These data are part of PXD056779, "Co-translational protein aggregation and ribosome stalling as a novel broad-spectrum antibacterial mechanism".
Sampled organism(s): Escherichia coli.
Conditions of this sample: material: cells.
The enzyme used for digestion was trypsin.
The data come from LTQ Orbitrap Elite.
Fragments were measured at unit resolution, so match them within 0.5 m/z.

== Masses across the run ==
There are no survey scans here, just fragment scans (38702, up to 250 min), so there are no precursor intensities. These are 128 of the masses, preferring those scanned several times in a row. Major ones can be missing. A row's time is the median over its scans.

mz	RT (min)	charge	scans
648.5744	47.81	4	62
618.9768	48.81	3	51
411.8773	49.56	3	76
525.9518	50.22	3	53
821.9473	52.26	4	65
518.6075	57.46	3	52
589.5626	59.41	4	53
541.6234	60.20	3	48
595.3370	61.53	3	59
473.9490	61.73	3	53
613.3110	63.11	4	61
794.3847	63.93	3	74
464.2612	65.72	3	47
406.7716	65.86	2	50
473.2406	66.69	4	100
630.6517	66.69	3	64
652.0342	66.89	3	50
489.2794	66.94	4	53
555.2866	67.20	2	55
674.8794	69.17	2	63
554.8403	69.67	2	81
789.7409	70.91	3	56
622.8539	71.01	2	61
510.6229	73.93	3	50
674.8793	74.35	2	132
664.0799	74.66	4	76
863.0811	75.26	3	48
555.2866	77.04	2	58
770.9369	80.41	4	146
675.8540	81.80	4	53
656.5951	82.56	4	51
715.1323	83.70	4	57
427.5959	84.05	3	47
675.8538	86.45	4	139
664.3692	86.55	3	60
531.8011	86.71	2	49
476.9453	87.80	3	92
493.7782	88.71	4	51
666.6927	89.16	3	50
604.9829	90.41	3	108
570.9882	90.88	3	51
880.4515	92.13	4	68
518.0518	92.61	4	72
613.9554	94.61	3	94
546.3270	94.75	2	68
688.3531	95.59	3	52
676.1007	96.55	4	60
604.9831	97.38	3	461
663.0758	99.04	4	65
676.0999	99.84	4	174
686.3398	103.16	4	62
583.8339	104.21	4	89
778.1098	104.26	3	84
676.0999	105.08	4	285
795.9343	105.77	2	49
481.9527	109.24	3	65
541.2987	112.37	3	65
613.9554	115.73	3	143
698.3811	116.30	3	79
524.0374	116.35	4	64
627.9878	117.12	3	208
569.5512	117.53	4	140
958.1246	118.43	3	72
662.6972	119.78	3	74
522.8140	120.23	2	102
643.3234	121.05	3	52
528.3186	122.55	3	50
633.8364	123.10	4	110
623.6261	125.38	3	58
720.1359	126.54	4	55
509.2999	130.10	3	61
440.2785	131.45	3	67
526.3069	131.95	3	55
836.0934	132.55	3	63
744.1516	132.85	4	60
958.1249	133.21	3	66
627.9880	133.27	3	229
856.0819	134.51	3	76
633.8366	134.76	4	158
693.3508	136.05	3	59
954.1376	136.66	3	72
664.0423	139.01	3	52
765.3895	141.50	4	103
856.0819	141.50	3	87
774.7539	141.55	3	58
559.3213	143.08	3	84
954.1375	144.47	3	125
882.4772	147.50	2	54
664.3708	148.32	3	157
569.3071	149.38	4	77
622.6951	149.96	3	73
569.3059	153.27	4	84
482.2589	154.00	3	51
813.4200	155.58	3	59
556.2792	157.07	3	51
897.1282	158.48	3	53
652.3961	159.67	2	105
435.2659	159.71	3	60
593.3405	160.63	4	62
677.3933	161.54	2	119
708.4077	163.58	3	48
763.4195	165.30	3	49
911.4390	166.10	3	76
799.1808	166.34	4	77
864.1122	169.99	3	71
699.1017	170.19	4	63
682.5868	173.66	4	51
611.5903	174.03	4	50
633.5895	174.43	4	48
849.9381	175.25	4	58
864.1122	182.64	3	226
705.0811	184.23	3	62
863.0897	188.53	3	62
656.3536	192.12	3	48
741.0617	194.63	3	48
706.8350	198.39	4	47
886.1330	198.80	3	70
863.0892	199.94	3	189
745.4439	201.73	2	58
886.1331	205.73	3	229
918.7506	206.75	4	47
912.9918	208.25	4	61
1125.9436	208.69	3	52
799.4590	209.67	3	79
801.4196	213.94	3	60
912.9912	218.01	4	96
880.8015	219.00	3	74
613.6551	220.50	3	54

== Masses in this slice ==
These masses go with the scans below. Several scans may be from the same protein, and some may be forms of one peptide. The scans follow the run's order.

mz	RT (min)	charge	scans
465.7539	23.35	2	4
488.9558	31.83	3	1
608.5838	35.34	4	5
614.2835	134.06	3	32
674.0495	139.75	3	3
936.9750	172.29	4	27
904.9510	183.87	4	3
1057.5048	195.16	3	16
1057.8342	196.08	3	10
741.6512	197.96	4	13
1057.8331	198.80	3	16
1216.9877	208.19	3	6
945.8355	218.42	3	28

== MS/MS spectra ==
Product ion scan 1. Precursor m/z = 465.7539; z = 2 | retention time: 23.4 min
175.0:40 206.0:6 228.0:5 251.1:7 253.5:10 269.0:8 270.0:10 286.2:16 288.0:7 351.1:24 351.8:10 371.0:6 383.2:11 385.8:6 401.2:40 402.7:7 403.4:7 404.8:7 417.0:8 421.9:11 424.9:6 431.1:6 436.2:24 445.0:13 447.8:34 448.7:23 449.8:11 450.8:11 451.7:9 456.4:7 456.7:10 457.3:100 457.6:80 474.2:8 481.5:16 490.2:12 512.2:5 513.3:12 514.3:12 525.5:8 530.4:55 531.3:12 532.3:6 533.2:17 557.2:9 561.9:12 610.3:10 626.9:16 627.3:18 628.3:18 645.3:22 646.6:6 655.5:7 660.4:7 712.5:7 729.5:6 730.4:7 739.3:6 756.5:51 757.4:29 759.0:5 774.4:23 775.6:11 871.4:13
First choice: REDLIER (prob. 99%)
Source protein: Alpha-galactosidase (melA, P06720)
Explained peaks:
175.0 40 y1+
206.0 6 none
228.0 5 none
251.1 7 none
253.5 10 none
269.0 8 b2-NH3+
270.0 10 none
286.2 16 b2+
288.0 7 none
351.1 24 none
351.8 10 none
371.0 6 none
383.2 11 b3-H2O+
385.8 6 none
401.2 40 b3+
402.7 7 none
403.4 7 none
404.8 7 none
417.0 8 y3+
421.9 11 none
424.9 6 none
431.1 6 none
436.2 24 none
445.0 13 none
447.8 34 none
448.7 23 none
449.8 11 none
450.8 11 none
451.7 9 none
456.4 7 none
456.7 10 precursor-H2O++
457.3 100 none
457.6 80 precursor-NH3++
474.2 8 none
481.5 16 none
490.2 12 none
512.2 5 y4-H2O+
513.3 12 y4-NH3+
514.3 12 none
525.5 8 none
530.4 55 y4+
531.3 12 y4+ isotope
532.3 6 none
533.2 17 none
557.2 9 none
561.9 12 none
610.3 10 b5-NH3+
626.9 16 none
627.3 18 b5+
628.3 18 none
645.3 22 y5+
646.6 6 none
655.5 7 none
660.4 7 none
712.5 7 none
729.5 6 none
730.4 7 none
739.3 6 b6-NH3+
756.5 51 b6+
757.4 29 b6+ isotope
759.0 5 none
774.4 23 y6+
775.6 11 y6+ isotope
871.4 13 none

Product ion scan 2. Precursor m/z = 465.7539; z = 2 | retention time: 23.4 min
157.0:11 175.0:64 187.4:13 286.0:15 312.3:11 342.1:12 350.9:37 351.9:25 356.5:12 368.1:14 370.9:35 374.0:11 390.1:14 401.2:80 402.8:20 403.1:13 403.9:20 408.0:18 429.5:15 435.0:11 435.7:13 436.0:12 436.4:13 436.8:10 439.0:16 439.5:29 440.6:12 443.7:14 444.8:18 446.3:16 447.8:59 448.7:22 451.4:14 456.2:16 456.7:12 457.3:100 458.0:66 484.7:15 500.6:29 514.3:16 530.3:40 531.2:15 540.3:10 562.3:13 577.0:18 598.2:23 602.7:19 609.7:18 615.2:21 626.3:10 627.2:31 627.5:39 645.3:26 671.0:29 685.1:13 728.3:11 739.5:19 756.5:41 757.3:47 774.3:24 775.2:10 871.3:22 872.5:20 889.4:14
The same precursor as scan 1 and at about the same time. Shared peaks include that scan's b2+, b3+, b5+, b6+, y1+, y4+, y5+ and y6+.
First choice: REDLIER (prob. 99%)
Source protein: Alpha-galactosidase (melA, P06720)
Explained peaks:
157.0 11 none
175.0 64 y1+
187.4 13 none
286.0 15 b2+
312.3 11 none
342.1 12 none
350.9 37 none
351.9 25 none
356.5 12 none
368.1 14 none
370.9 35 none
374.0 11 none
390.1 14 none
401.2 80 b3+
402.8 20 none
403.1 13 none
403.9 20 none
408.0 18 none
429.5 15 none
435.0 11 none
435.7 13 none
436.0 12 none
436.4 13 none
436.8 10 none
439.0 16 none
439.5 29 none
440.6 12 none
443.7 14 none
444.8 18 none
446.3 16 none
447.8 59 none
448.7 22 none
451.4 14 none
456.2 16 none
456.7 12 precursor-H2O++
457.3 100 none
458.0 66 none
484.7 15 none
500.6 29 none
514.3 16 b4+
530.3 40 y4+
531.2 15 y4+ isotope
540.3 10 none
562.3 13 none
577.0 18 none
598.2 23 none
602.7 19 none
609.7 18 none
615.2 21 none
626.3 10 none
627.2 31 none
627.5 39 b5+
645.3 26 y5+
671.0 29 none
685.1 13 none
728.3 11 none
739.5 19 none
756.5 41 b6+
757.3 47 none
774.3 24 y6+
775.2 10 y6+ isotope
871.3 22 none
872.5 20 none
889.4 14 none

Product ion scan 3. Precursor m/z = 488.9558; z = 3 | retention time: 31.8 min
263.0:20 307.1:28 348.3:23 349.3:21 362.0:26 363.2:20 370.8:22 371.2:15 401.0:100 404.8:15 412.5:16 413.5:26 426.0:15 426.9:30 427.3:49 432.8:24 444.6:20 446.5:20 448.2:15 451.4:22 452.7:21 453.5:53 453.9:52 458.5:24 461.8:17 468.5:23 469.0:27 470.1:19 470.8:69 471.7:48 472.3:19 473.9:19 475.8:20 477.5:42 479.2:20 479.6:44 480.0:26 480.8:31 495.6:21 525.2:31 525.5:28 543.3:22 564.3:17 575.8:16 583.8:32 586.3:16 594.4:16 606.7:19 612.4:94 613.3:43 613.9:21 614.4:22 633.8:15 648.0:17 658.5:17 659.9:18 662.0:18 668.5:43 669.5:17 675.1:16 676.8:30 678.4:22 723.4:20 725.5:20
First choice: LGKELALQSGLAHK (prob. 99%)
Source protein: Pyruvate kinase I (pykF, P0AD62)
Explained peaks:
263.0 20 none
307.1 28 none
348.3 23 none
349.3 21 none
362.0 26 none
363.2 20 none
370.8 22 y7++
371.2 15 none
401.0 100 none
404.8 15 none
412.5 16 none
413.5 26 none
426.0 15 none
426.9 30 none
427.3 49 y8++ or b8++
432.8 24 none
444.6 20 none
446.5 20 none
448.2 15 none
451.4 22 none
452.7 21 none
453.5 53 none
453.9 52 none
458.5 24 none
461.8 17 none
468.5 23 y4+
469.0 27 none
470.1 19 none
470.8 69 b9++
471.7 48 none
472.3 19 none
473.9 19 none
475.8 20 none
477.5 42 none
479.2 20 none
479.6 44 none
480.0 26 none
480.8 31 none
495.6 21 none
525.2 31 y5+
525.5 28 none
543.3 22 none
564.3 17 none
575.8 16 none
583.8 32 y11++
586.3 16 none
594.4 16 b6-H2O+ or y6-H2O+
606.7 19 none
612.4 94 y6+ or b6+
613.3 43 none
613.9 21 none
614.4 22 none
633.8 15 none
648.0 17 y12++
658.5 17 none
659.9 18 b13++
662.0 18 none
668.5 43 none
669.5 17 none
675.1 16 none
676.8 30 y13++
678.4 22 none
723.4 20 none
725.5 20 b7+

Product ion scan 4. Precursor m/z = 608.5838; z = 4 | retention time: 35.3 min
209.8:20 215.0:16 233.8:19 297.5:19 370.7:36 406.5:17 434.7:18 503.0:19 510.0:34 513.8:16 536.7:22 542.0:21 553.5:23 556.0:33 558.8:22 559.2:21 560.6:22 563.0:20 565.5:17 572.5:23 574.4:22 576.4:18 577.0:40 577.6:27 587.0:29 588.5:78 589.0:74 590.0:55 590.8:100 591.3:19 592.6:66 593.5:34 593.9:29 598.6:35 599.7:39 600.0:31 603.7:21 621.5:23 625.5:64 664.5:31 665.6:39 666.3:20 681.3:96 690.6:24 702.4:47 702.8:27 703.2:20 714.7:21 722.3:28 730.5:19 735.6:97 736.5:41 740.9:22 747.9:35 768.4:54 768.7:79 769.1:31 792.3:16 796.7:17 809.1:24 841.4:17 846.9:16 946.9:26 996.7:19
First choice: KVVITATQM(ox)LDSM(ox)IKNPRPTR (prob. 99%)
Source protein: Pyruvate kinase I (pykF, P0AD62)
Explained peaks:
209.8 20 none
215.0 16 none
233.8 19 none
297.5 19 none
370.7 36 none
406.5 17 none
434.7 18 none
503.0 19 none
510.0 34 none
513.8 16 none
536.7 22 none
542.0 21 none
553.5 23 none
556.0 33 none
558.8 22 none
559.2 21 none
560.6 22 none
563.0 20 none
565.5 17 none
572.5 23 none
574.4 22 none
576.4 18 none
577.0 40 none
577.6 27 none
587.0 29 none
588.5 78 none
589.0 74 none
590.0 55 none
590.8 100 none
591.3 19 none
592.6 66 none
593.5 34 none
593.9 29 none
598.6 35 none
599.7 39 none
600.0 31 none
603.7 21 none
621.5 23 none
625.5 64 none
664.5 31 none
665.6 39 none
666.3 20 y11++
681.3 96 none
690.6 24 none
702.4 47 none
702.8 27 none
703.2 20 none
714.7 21 none
722.3 28 y12++ or y6-H2O+
730.5 19 none
735.6 97 y19+++
736.5 41 none
740.9 22 none
747.9 35 none
768.4 54 none
768.7 79 y20+++
769.1 31 none
792.3 16 none
796.7 17 none
809.1 24 none
841.4 17 b8+
846.9 16 b15++
946.9 26 none
996.7 19 y17++

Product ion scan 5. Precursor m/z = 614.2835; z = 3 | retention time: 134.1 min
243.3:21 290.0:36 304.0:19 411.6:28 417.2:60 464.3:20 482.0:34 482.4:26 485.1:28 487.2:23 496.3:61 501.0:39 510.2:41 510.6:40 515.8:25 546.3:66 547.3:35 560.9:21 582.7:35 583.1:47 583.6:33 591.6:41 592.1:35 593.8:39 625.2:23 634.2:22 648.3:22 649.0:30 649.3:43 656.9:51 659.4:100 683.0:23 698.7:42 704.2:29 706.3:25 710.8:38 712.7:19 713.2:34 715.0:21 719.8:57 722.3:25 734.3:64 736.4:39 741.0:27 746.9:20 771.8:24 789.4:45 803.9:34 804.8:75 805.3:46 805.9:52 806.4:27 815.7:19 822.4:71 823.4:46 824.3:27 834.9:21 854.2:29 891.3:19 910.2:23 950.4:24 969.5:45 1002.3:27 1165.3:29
First choice: C(cam)AGIN(deam)HM(ox)AFYLELER (prob. 25%)
Source protein: Alpha-galactosidase (melA, P06720), if the peptide is right
Explained peaks:
243.3 21 none
290.0 36 none
304.0 19 y2+
411.6 28 y6++
417.2 60 y3+
464.3 20 none
482.0 34 none
482.4 26 none
485.1 28 y7++
487.2 23 none
496.3 61 none
501.0 39 none
510.2 41 b9++
510.6 40 none
515.8 25 none
546.3 66 y4+
547.3 35 none
560.9 21 y14+++
582.7 35 none
583.1 47 none
583.6 33 none
591.6 41 b10++
592.1 35 none
593.8 39 none
625.2 23 none
634.2 22 none
648.3 22 b11++
649.0 30 none
649.3 43 none
656.9 51 none
659.4 100 y5+
683.0 23 none
698.7 42 none
704.2 29 none
706.3 25 none
710.8 38 none
712.7 19 none
713.2 34 b12++
715.0 21 none
719.8 57 none
722.3 25 none
734.3 64 none
736.4 39 none
741.0 27 none
746.9 20 none
771.8 24 none
789.4 45 none
803.9 34 none
804.8 75 none
805.3 46 y13++
805.9 52 none
806.4 27 none
815.7 19 none
822.4 71 y6+
823.4 46 y6+ isotope
824.3 27 none
834.9 21 none
854.2 29 none
891.3 19 none
910.2 23 none
950.4 24 none
969.5 45 y7+
1002.3 27 b9-NH3+
1165.3 29 none

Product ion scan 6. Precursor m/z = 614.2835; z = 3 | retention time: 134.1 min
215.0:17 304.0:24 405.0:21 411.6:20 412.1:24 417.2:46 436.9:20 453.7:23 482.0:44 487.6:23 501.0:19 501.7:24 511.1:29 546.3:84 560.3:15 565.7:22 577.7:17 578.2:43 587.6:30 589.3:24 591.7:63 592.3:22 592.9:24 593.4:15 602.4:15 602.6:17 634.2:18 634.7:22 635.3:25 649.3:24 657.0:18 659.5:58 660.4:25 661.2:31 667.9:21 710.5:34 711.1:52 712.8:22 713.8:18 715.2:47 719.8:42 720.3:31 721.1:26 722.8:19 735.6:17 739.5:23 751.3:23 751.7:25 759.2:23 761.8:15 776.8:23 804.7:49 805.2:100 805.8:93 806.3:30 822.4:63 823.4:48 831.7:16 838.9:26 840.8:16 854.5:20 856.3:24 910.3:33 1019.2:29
First choice: C(cam)AGIN(deam)HM(ox)AFYLELER (prob. 85%)
Source protein: Alpha-galactosidase (melA, P06720)
Explained peaks:
215.0 17 none
304.0 24 y2+
405.0 21 none
411.6 20 none
412.1 24 none
417.2 46 y3+
436.9 20 b8++
453.7 23 none
482.0 44 none
487.6 23 none
501.0 19 none
501.7 24 none
511.1 29 none
546.3 84 y4+
560.3 15 none
565.7 22 none
577.7 17 none
578.2 43 none
587.6 30 none
589.3 24 none
591.7 63 b10++
592.3 22 none
592.9 24 none
593.4 15 none
602.4 15 none
602.6 17 none
634.2 18 none
634.7 22 none
635.3 25 none
649.3 24 none
657.0 18 none
659.5 58 y5+
660.4 25 y5+ isotope
661.2 31 none
667.9 21 none
710.5 34 none
711.1 52 none
712.8 22 b12++
713.8 18 none
715.2 47 none
719.8 42 none
720.3 31 y11++
721.1 26 none
722.8 19 none
735.6 17 none
739.5 23 none
751.3 23 none
751.7 25 none
759.2 23 none
761.8 15 none
776.8 23 y12++
804.7 49 none
805.2 100 y13++
805.8 93 none
806.3 30 none
822.4 63 y6+
823.4 48 none
831.7 16 none
838.9 26 none
840.8 16 y14++
854.5 20 none
856.3 24 none
910.3 33 none
1019.2 29 none

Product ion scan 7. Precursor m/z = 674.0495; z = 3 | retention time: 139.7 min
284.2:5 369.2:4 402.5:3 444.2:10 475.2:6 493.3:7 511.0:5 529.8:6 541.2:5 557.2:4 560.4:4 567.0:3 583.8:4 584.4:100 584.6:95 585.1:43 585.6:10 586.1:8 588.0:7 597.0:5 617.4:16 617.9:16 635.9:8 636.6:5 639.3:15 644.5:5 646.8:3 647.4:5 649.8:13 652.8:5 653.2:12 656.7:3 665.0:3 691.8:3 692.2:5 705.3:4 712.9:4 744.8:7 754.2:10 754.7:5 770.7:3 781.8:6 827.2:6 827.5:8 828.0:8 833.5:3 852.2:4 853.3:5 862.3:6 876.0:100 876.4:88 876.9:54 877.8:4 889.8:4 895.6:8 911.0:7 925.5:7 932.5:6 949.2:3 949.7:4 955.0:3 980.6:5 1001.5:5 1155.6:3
First choice: IGVPFVDGGVIKAEVVAHGR (prob. 90%)
Source protein: Large ribosomal subunit protein bL21 (rplU, P0AG49)
Explained peaks:
284.2 5 none
369.2 4 y3+
402.5 3 none
444.2 10 none
475.2 6 none
493.3 7 none
511.0 5 none
529.8 6 none
541.2 5 none
557.2 4 none
560.4 4 none
567.0 3 none
583.8 4 none
584.4 100 y17+++
584.6 95 none
585.1 43 none
585.6 10 none
586.1 8 none
588.0 7 none
597.0 5 none
617.4 16 y18+++
617.9 16 none
635.9 8 none
636.6 5 none
639.3 15 none
644.5 5 none
646.8 3 none
647.4 5 none
649.8 13 none
652.8 5 none
653.2 12 none
656.7 3 none
665.0 3 none
691.8 3 b14++
692.2 5 none
705.3 4 none
712.9 4 none
744.8 7 none
754.2 10 y15++
754.7 5 none
770.7 3 none
781.8 6 none
827.2 6 none
827.5 8 y16++
828.0 8 none
833.5 3 none
852.2 4 none
853.3 5 none
862.3 6 none
876.0 100 y17++
876.4 88 none
876.9 54 none
877.8 4 none
889.8 4 none
895.6 8 none
911.0 7 none
925.5 7 y18++
932.5 6 none
949.2 3 none
949.7 4 none
955.0 3 none
980.6 5 none
1001.5 5 none
1155.6 3 none

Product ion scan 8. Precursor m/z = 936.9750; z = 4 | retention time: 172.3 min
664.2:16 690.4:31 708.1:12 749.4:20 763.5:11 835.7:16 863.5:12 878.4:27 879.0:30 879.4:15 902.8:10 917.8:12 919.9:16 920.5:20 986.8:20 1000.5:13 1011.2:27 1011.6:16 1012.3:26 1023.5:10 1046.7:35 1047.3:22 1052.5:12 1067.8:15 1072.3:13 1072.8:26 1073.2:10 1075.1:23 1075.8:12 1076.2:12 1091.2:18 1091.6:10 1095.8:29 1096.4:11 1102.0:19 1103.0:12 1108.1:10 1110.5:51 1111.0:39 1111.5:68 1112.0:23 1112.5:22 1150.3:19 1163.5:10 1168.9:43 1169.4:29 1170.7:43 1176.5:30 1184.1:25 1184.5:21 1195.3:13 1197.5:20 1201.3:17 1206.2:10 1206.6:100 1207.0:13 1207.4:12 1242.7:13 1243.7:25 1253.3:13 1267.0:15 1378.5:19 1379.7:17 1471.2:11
First choice: KLGYFVTESSEHFAEYTPWFIKPGREDLIER (prob. 90%)
Source protein: Alpha-galactosidase (melA, P06720)
Explained peaks:
664.2 16 none
690.4 31 none
708.1 12 none
749.4 20 none
763.5 11 b13++
835.7 16 none
863.5 12 b15++
878.4 27 none
879.0 30 none
879.4 15 none
902.8 10 none
917.8 12 none
919.9 16 none
920.5 20 none
986.8 20 none
1000.5 13 none
1011.2 27 none
1011.6 16 none
1012.3 26 none
1023.5 10 none
1046.7 35 y26+++
1047.3 22 none
1052.5 12 none
1067.8 15 none
1072.3 13 none
1072.8 26 none
1073.2 10 none
1075.1 23 y17++
1075.8 12 none
1076.2 12 none
1091.2 18 none
1091.6 10 none
1095.8 29 none
1096.4 11 none
1102.0 19 none
1103.0 12 none
1108.1 10 none
1110.5 51 none
1111.0 39 y18++
1111.5 68 none
1112.0 23 none
1112.5 22 none
1150.3 19 none
1163.5 10 none
1168.9 43 y29+++
1169.4 29 none
1170.7 43 none
1176.5 30 none
1184.1 25 y19++
1184.5 21 none
1195.3 13 none
1197.5 20 none
1201.3 17 none
1206.2 10 none
1206.6 100 y30+++
1207.0 13 none
1207.4 12 none
1242.7 13 none
1243.7 25 none
1253.3 13 none
1267.0 15 none
1378.5 19 b12+
1379.7 17 none
1471.2 11 none

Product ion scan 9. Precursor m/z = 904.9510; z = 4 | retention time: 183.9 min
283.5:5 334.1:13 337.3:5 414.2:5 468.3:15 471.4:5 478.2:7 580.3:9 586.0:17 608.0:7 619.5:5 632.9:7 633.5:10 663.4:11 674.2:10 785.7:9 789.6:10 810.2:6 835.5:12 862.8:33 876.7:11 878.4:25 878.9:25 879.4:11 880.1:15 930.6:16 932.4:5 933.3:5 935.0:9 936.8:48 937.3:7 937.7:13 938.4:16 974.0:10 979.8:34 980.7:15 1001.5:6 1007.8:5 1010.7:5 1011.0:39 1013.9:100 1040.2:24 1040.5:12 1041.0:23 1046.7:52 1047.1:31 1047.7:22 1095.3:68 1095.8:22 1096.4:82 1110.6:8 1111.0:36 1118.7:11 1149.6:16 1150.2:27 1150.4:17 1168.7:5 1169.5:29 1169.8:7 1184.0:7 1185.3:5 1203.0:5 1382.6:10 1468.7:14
Relative to scan 8, this peptide measures about 128.10 Da lighter. The peaks in common include scan 8's y18++, y19++ and y29+++. Moved by the same mass, divided by the ion's charge: scan 8's y17++ to 1011.0 (y16++ here).
First choice: LGYFVTESSEHFAEYTPWFIKPGREDLIER (prob. 99%)
Source protein: Alpha-galactosidase (melA, P06720)
Explained peaks:
283.5 5 none
334.1 13 b3+
337.3 5 none
414.2 5 none
468.3 15 none
471.4 5 none
478.2 7 none
580.3 9 b5+
586.0 17 none
608.0 7 none
619.5 5 none
632.9 7 none
633.5 10 none
663.4 11 b6-H2O+ or y11++
674.2 10 y16+++
785.7 9 none
789.6 10 none
810.2 6 b7+
835.5 12 y20+++
862.8 33 none
876.7 11 none
878.4 25 none
878.9 25 none
879.4 11 none
880.1 15 none
930.6 16 y7+
932.4 5 none
933.3 5 none
935.0 9 none
936.8 48 y23+++
937.3 7 none
937.7 13 none
938.4 16 none
974.0 10 none
979.8 34 b17++ or y24+++
980.7 15 none
1001.5 6 y16-H2O++
1007.8 5 none
1010.7 5 none
1011.0 39 y16++
1013.9 100 none
1040.2 24 none
1040.5 12 none
1041.0 23 none
1046.7 52 none
1047.1 31 none
1047.7 22 none
1095.3 68 y27+++
1095.8 22 none
1096.4 82 none
1110.6 8 none
1111.0 36 y18++
1118.7 11 none
1149.6 16 none
1150.2 27 none
1150.4 17 none
1168.7 5 y29+++
1169.5 29 none
1169.8 7 none
1184.0 7 y19++
1185.3 5 none
1203.0 5 b20++
1382.6 10 none
1468.7 14 b13+ or y24++

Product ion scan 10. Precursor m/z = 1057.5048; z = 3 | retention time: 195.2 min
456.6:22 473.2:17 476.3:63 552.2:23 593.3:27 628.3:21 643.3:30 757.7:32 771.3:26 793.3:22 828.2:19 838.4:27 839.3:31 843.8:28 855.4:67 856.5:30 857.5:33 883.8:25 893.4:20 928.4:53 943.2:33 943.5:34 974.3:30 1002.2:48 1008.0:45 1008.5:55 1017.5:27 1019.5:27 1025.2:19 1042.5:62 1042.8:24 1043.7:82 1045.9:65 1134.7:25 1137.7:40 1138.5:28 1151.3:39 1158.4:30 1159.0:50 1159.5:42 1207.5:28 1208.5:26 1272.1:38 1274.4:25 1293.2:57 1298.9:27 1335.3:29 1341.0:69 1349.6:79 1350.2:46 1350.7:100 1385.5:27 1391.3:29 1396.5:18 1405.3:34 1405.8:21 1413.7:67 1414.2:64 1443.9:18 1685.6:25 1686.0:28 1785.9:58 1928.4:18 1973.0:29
First choice: NDGLIDNLPQGC(cam)C(cam)VEVAC(cam)LVDANGIQPTK (prob. 90%)
Source protein: Alpha-galactosidase (melA, P06720)
Explained peaks:
456.6 22 none
473.2 17 y4+
476.3 63 none
552.2 23 none
593.3 27 none
628.3 21 b6+
643.3 30 y6+
757.7 32 y7+
771.3 26 none
793.3 22 none
828.2 19 y8+
838.4 27 b8-NH3+
839.3 31 none
843.8 28 b15++
855.4 67 b8+
856.5 30 b8+ isotope
857.5 33 y16++
883.8 25 b16-H2O++
893.4 20 b16++
928.4 53 b17++
943.2 33 none
943.5 34 y9+
974.3 30 none
1002.2 48 none
1008.0 45 none
1008.5 55 b18++
1017.5 27 y18++
1019.5 27 none
1025.2 19 none
1042.5 62 y10+
1042.8 24 none
1043.7 82 none
1045.9 65 y19++
1134.7 25 none
1137.7 40 b11+
1138.5 28 none
1151.3 39 none
1158.4 30 none
1159.0 50 y21++
1159.5 42 none
1207.5 28 b22++
1208.5 26 none
1272.1 38 y23++
1274.4 25 none
1293.2 57 b24++
1298.9 27 none
1335.3 29 none
1341.0 69 none
1349.6 79 b25++
1350.2 46 none
1350.7 100 none
1385.5 27 none
1391.3 29 none
1396.5 18 none
1405.3 34 none
1405.8 21 none
1413.7 67 b26++
1414.2 64 none
1443.9 18 none
1685.6 25 b15+
1686.0 28 none
1785.9 58 none
1928.4 18 none
1973.0 29 none

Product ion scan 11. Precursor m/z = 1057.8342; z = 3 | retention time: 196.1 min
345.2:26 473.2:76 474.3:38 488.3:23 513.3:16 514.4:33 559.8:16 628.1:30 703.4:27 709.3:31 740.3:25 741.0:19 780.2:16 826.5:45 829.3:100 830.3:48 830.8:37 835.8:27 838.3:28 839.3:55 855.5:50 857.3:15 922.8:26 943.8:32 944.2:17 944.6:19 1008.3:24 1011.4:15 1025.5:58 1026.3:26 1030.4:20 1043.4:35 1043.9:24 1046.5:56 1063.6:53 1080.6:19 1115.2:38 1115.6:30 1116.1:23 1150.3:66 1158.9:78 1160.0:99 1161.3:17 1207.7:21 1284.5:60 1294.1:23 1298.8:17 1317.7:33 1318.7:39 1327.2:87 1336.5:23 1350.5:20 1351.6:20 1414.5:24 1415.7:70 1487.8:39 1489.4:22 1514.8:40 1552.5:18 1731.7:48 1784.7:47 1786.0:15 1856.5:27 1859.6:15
Compared with scan 10, the neutral mass is about 0.99 Da heavier. Shared peaks include scan 10's b6+, b18++, b22++, y4+ and y21++.
First choice: NDGLIDNLPQGC(cam)C(cam)VEVAC(cam)LVDAN(deam)GIQPTK (prob. 85%)
Source protein: Alpha-galactosidase (melA, P06720)
Explained peaks:
345.2 26 y3+
473.2 76 y4+
474.3 38 none
488.3 23 none
513.3 16 none
514.4 33 none
559.8 16 none
628.1 30 b6+
703.4 27 none
709.3 31 none
740.3 25 y7-H2O+
741.0 19 none
780.2 16 none
826.5 45 none
829.3 100 y8+
830.3 48 y8+ isotope
830.8 37 none
835.8 27 none
838.3 28 b8-NH3+
839.3 55 none
855.5 50 none
857.3 15 none
922.8 26 none
943.8 32 none
944.2 17 none
944.6 19 y9+
1008.3 24 b18++
1011.4 15 none
1025.5 58 none
1026.3 26 none
1030.4 20 none
1043.4 35 y10+
1043.9 24 none
1046.5 56 y19++
1063.6 53 none
1080.6 19 none
1115.2 38 none
1115.6 30 none
1116.1 23 none
1150.3 66 none
1158.9 78 y21++
1160.0 99 none
1161.3 17 none
1207.7 21 b22++
1284.5 60 b24-H2O++
1294.1 23 b24++
1298.8 17 none
1317.7 33 none
1318.7 39 none
1327.2 87 none
1336.5 23 none
1350.5 20 b25++
1351.6 20 none
1414.5 24 b26++
1415.7 70 none
1487.8 39 none
1489.4 22 none
1514.8 40 none
1552.5 18 none
1731.7 48 none
1784.7 47 b16+
1786.0 15 none
1856.5 27 none
1859.6 15 none

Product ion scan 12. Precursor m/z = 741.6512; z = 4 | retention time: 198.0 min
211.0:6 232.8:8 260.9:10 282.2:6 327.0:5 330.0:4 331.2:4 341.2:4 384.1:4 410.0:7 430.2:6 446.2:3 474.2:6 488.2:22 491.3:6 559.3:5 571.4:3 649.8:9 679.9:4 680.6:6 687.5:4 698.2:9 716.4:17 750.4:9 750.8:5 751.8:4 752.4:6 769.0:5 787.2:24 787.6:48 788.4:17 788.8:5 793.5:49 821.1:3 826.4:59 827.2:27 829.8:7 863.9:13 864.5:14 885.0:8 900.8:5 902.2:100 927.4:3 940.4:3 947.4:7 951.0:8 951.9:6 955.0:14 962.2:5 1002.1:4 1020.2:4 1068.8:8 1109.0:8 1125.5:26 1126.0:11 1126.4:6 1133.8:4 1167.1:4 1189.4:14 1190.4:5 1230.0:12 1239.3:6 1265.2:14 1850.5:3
First choice: LFNLVQPDIAC(cam)FGEKDFQQLALIRK (prob. 90%)
Source protein: Pantothenate synthetase (panC, Q8X930)
Explained peaks:
211.0 6 none
232.8 8 none
260.9 10 b2+
282.2 6 none
327.0 5 none
330.0 4 none
331.2 4 none
341.2 4 none
384.1 4 none
410.0 7 none
430.2 6 none
446.2 3 none
474.2 6 none
488.2 22 b4+
491.3 6 none
559.3 5 none
571.4 3 none
649.8 9 none
679.9 4 y17+++
680.6 6 y11++
687.5 4 a6+
698.2 9 none
716.4 17 none
750.4 9 y19+++
750.8 5 none
751.8 4 none
752.4 6 none
769.0 5 none
787.2 24 y20-H2O+++
787.6 48 none
788.4 17 none
788.8 5 none
793.5 49 y20+++
821.1 3 none
826.4 59 y21+++
827.2 27 none
829.8 7 none
863.9 13 y22+++
864.5 14 none
885.0 8 none
900.8 5 none
902.2 100 y23+++
927.4 3 b8+
940.4 3 none
947.4 7 none
951.0 8 y24+++
951.9 6 none
955.0 14 none
962.2 5 none
1002.1 4 none
1020.2 4 none
1068.8 8 none
1109.0 8 none
1125.5 26 y19++
1126.0 11 b19++
1126.4 6 none
1133.8 4 none
1167.1 4 none
1189.4 14 y20++
1190.4 5 none
1230.0 12 y21-H2O++ or y21-NH3++
1239.3 6 none
1265.2 14 none
1850.5 3 none

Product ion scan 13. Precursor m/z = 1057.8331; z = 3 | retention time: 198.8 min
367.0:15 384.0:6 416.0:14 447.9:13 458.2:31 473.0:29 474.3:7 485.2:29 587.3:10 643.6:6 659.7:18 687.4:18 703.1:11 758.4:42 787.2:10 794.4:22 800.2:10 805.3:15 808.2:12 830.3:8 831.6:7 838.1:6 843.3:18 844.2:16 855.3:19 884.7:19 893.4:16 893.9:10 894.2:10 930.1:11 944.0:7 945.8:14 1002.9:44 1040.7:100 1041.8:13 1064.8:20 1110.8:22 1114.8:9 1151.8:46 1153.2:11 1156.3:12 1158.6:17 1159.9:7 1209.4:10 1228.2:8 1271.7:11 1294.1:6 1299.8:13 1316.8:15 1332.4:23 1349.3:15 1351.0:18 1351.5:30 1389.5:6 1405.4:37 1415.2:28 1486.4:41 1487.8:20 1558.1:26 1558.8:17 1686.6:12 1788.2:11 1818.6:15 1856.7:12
Relative to scan 10, this peptide measures about 0.98 Da heavier. The peaks in common include scan 10's b8+, b16++ and y4+.
First choice: NDGLIDNLPQGC(cam)C(cam)VEVAC(cam)LVDAN(deam)GIQPTK (prob. 60%); else NDGLIDNLPQGC(cam)C(cam)VEVAC(cam)LVDANGIQ(deam)PTK (prob. 25%)
The doubt is over which residue is modified.
Source protein: Alpha-galactosidase (melA, P06720)
Explained peaks (first sequence):
367.0 15 none
384.0 6 none
416.0 14 none
447.9 13 none
458.2 31 none
473.0 29 y4+
474.3 7 none
485.2 29 a5+
587.3 10 none
643.6 6 none
659.7 18 none
687.4 18 none
703.1 11 none
758.4 42 y7+
787.2 10 none
794.4 22 none
800.2 10 none
805.3 15 none
808.2 12 y15++
830.3 8 none
831.6 7 none
838.1 6 b8-NH3+
843.3 18 b15++
844.2 16 none
855.3 19 b8+
884.7 19 none
893.4 16 b16++
893.9 10 none
894.2 10 none
930.1 11 none
944.0 7 none
945.8 14 none
1002.9 44 none
1040.7 100 none
1041.8 13 none
1064.8 20 b19++
1110.8 22 y20++
1114.8 9 b20++
1151.8 46 none
1153.2 11 none
1156.3 12 y11+
1158.6 17 none
1159.9 7 none
1209.4 10 none
1228.2 8 none
1271.7 11 none
1294.1 6 b24++
1299.8 13 none
1316.8 15 none
1332.4 23 none
1349.3 15 none
1351.0 18 none
1351.5 30 none
1389.5 6 none
1405.4 37 b26-H2O++
1415.2 28 none
1486.4 41 y14+
1487.8 20 none
1558.1 26 none
1558.8 17 none
1686.6 12 none
1788.2 11 none
1818.6 15 none
1856.7 12 none

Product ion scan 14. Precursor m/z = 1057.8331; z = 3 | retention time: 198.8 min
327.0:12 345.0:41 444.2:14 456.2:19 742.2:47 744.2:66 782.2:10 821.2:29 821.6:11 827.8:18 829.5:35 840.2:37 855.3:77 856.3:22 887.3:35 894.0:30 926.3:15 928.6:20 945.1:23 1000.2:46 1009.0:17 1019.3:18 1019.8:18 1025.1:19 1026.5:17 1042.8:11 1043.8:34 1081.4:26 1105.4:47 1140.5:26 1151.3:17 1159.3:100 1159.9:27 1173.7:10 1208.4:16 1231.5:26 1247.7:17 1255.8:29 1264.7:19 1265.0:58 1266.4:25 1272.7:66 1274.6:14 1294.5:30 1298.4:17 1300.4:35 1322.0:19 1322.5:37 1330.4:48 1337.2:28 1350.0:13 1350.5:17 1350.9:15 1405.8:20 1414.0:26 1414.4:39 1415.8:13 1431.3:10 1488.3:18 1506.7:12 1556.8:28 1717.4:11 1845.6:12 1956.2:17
Same precursor as scan 11, but 3 min later. The peaks in common include scan 11's b25++, b26++, y3+, y8+, y10+ and y21++.
First choice: NDGLIDNLPQGC(cam)C(cam)VEVAC(cam)LVDAN(deam)GIQPTK (prob. 80%); else NDGLIDNLPQ(deam)GC(cam)C(cam)VEVAC(cam)LVDANGIQPTK (prob. 5%)
The doubt is over which residue is modified.
Source protein: Alpha-galactosidase (melA, P06720)
Explained peaks (first sequence):
327.0 12 none
345.0 41 y3+
444.2 14 none
456.2 19 y4-NH3+
742.2 47 b7+
744.2 66 y14++
782.2 10 none
821.2 29 none
821.6 11 none
827.8 18 none
829.5 35 y8+
840.2 37 none
855.3 77 b8+
856.3 22 b8+ isotope
887.3 35 none
894.0 30 none
926.3 15 y9-H2O+
928.6 20 b17++
945.1 23 none
1000.2 46 none
1009.0 17 none
1019.3 18 none
1019.8 18 none
1025.1 19 none
1026.5 17 y10-NH3+
1042.8 11 none
1043.8 34 y10+
1081.4 26 none
1105.4 47 b20-H2O++
1140.5 26 none
1151.3 17 none
1159.3 100 y21++
1159.9 27 none
1173.7 10 none
1208.4 16 none
1231.5 26 none
1247.7 17 none
1255.8 29 none
1264.7 19 none
1265.0 58 b23++
1266.4 25 none
1272.7 66 y23++
1274.6 14 none
1294.5 30 none
1298.4 17 none
1300.4 35 none
1322.0 19 none
1322.5 37 none
1330.4 48 y24++
1337.2 28 none
1350.0 13 none
1350.5 17 b25++
1350.9 15 none
1405.8 20 none
1414.0 26 none
1414.4 39 b26++
1415.8 13 none
1431.3 10 none
1488.3 18 none
1506.7 12 none
1556.8 28 b14+
1717.4 11 none
1845.6 12 none
1956.2 17 none

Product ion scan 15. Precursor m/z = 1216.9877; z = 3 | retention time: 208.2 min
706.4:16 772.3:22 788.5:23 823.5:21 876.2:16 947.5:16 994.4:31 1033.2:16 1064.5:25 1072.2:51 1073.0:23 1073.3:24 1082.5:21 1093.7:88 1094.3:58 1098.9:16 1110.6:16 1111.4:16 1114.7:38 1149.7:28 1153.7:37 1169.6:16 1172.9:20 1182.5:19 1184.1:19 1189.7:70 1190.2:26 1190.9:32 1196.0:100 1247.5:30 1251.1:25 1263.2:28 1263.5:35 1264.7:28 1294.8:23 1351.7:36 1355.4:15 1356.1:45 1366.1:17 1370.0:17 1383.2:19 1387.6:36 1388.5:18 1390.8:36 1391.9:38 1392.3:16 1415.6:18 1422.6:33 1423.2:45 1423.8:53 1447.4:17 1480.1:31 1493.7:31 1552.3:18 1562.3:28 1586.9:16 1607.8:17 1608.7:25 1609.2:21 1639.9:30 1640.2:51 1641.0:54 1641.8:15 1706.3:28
First choice: VGTLPSHLAALM(ox)QTNINVQTLLTEAILTENRDR (prob. 60%)
Source protein: Alpha-galactosidase (melA, P06720), if the peptide is right
Explained peaks:
706.4 16 none
772.3 22 none
788.5 23 none
823.5 21 none
876.2 16 none
947.5 16 b10+
994.4 31 none
1033.2 16 none
1064.5 25 none
1072.2 51 none
1073.0 23 none
1073.3 24 none
1082.5 21 none
1093.7 88 y29+++
1094.3 58 none
1098.9 16 none
1110.6 16 b21++
1111.4 16 none
1114.7 38 none
1149.7 28 none
1153.7 37 none
1169.6 16 none
1172.9 20 none
1182.5 19 none
1184.1 19 y32+++
1189.7 70 b12-H2O+
1190.2 26 none
1190.9 32 none
1196.0 100 none
1247.5 30 none
1251.1 25 none
1263.2 28 none
1263.5 35 none
1264.7 28 none
1294.8 23 none
1351.7 36 y23++
1355.4 15 none
1356.1 45 none
1366.1 17 none
1370.0 17 none
1383.2 19 none
1387.6 36 y24++
1388.5 18 none
1390.8 36 none
1391.9 38 none
1392.3 16 none
1415.6 18 none
1422.6 33 none
1423.2 45 y25++
1423.8 53 none
1447.4 17 none
1480.1 31 none
1493.7 31 none
1552.3 18 none
1562.3 28 none
1586.9 16 none
1607.8 17 none
1608.7 25 none
1609.2 21 none
1639.9 30 none
1640.2 51 y29++
1641.0 54 none
1641.8 15 none
1706.3 28 none

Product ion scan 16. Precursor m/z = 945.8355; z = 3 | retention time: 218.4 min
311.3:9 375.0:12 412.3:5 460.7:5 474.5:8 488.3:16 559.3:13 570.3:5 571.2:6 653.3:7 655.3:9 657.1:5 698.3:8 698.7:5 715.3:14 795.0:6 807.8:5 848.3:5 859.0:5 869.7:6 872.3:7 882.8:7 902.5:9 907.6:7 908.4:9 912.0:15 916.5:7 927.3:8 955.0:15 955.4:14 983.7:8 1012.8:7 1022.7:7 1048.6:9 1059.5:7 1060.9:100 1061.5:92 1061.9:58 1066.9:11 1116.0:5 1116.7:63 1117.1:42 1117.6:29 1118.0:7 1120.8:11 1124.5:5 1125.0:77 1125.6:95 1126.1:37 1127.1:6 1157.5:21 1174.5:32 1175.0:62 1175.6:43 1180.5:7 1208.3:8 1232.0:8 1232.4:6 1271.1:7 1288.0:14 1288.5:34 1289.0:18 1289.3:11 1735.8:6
Against scan 12, the neutral mass is about 128.09 Da lighter. Shared peaks include that scan's b4+ and b8+. Shifted by that mass, divided by the ion's charge: that scan's y20++ to 1125.6 (y19++ here), y24+++ to 908.4 (y23+++ here).
First choice: LFNLVQPDIAC(cam)FGEKDFQQLALIR (prob. 90%)
Source protein: Pantothenate synthetase (panC, Q8X930)
Explained peaks:
311.3 9 none
375.0 12 b3+
412.3 5 none
460.7 5 none
474.5 8 none
488.3 16 b4+
559.3 13 a5+
570.3 5 b5-NH3+
571.2 6 none
653.3 7 none
655.3 9 none
657.1 5 none
698.3 8 b6-NH3+
698.7 5 none
715.3 14 b6+
795.0 6 none
807.8 5 none
848.3 5 none
859.0 5 none
869.7 6 none
872.3 7 none
882.8 7 none
902.5 9 none
907.6 7 none
908.4 9 y23+++
912.0 15 none
916.5 7 none
927.3 8 b8+
955.0 15 y16++
955.4 14 none
983.7 8 none
1012.8 7 y17++
1022.7 7 none
1048.6 9 none
1059.5 7 none
1060.9 100 y18++
1061.5 92 none
1061.9 58 none
1066.9 11 none
1116.0 5 y19-H2O++
1116.7 63 none
1117.1 42 b19-H2O++
1117.6 29 none
1118.0 7 none
1120.8 11 none
1124.5 5 none
1125.0 77 none
1125.6 95 y19++
1126.1 37 none
1127.1 6 none
1157.5 21 none
1174.5 32 none
1175.0 62 y20++
1175.6 43 none
1180.5 7 none
1208.3 8 none
1232.0 8 none
1232.4 6 none
1271.1 7 none
1288.0 14 none
1288.5 34 y22++
1289.0 18 none
1289.3 11 none
1735.8 6 none

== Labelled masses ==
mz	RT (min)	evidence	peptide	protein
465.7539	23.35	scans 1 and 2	REDLIER	melA
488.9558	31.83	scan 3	LGKELALQSGLAHK	pykF
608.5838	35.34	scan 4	KVVITATQM(ox)LDSM(ox)IKNPRPTR	pykF
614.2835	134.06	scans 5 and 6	C(cam)AGIN(deam)HM(ox)AFYLELER	melA
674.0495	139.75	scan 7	IGVPFVDGGVIKAEVVAHGR	rplU
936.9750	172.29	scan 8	KLGYFVTESSEHFAEYTPWFIKPGREDLIER	melA
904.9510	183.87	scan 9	LGYFVTESSEHFAEYTPWFIKPGREDLIER	melA
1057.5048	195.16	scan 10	NDGLIDNLPQGC(cam)C(cam)VEVAC(cam)LVDANGIQPTK	melA
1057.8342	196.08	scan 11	NDGLIDNLPQGC(cam)C(cam)VEVAC(cam)LVDAN(deam)GIQPTK	melA
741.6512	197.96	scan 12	LFNLVQPDIAC(cam)FGEKDFQQLALIRK	panC
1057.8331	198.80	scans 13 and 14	NDGLIDNLPQGC(cam)C(cam)VEVAC(cam)LVDAN(deam)GIQPTK (site uncertain)	melA
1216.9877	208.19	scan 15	VGTLPSHLAALM(ox)QTNINVQTLLTEAILTENRDR (uncertain)	melA, if the peptide is right
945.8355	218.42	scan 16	LFNLVQPDIAC(cam)FGEKDFQQLALIR	panC

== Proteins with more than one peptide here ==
- Scans 1, 2, 6, 8, 9, 10, 11, 13 and 14: 5 peptides of Alpha-galactosidase (melA, P06720). These scans cover residues 198-212, 257-287 and 349-377 of its 451 residues. Scans 5 and 15 may belong here too.
- Scans 3 and 4: 2 peptides of Pyruvate kinase I (pykF, P0AD62). These scans cover residues 272-292 and 432-445 of its 470 residues.
- Scans 12 and 16: 2 peptides of Pantothenate synthetase (panC, Q8X930). These scans cover residues 137-161 of its 283 residues.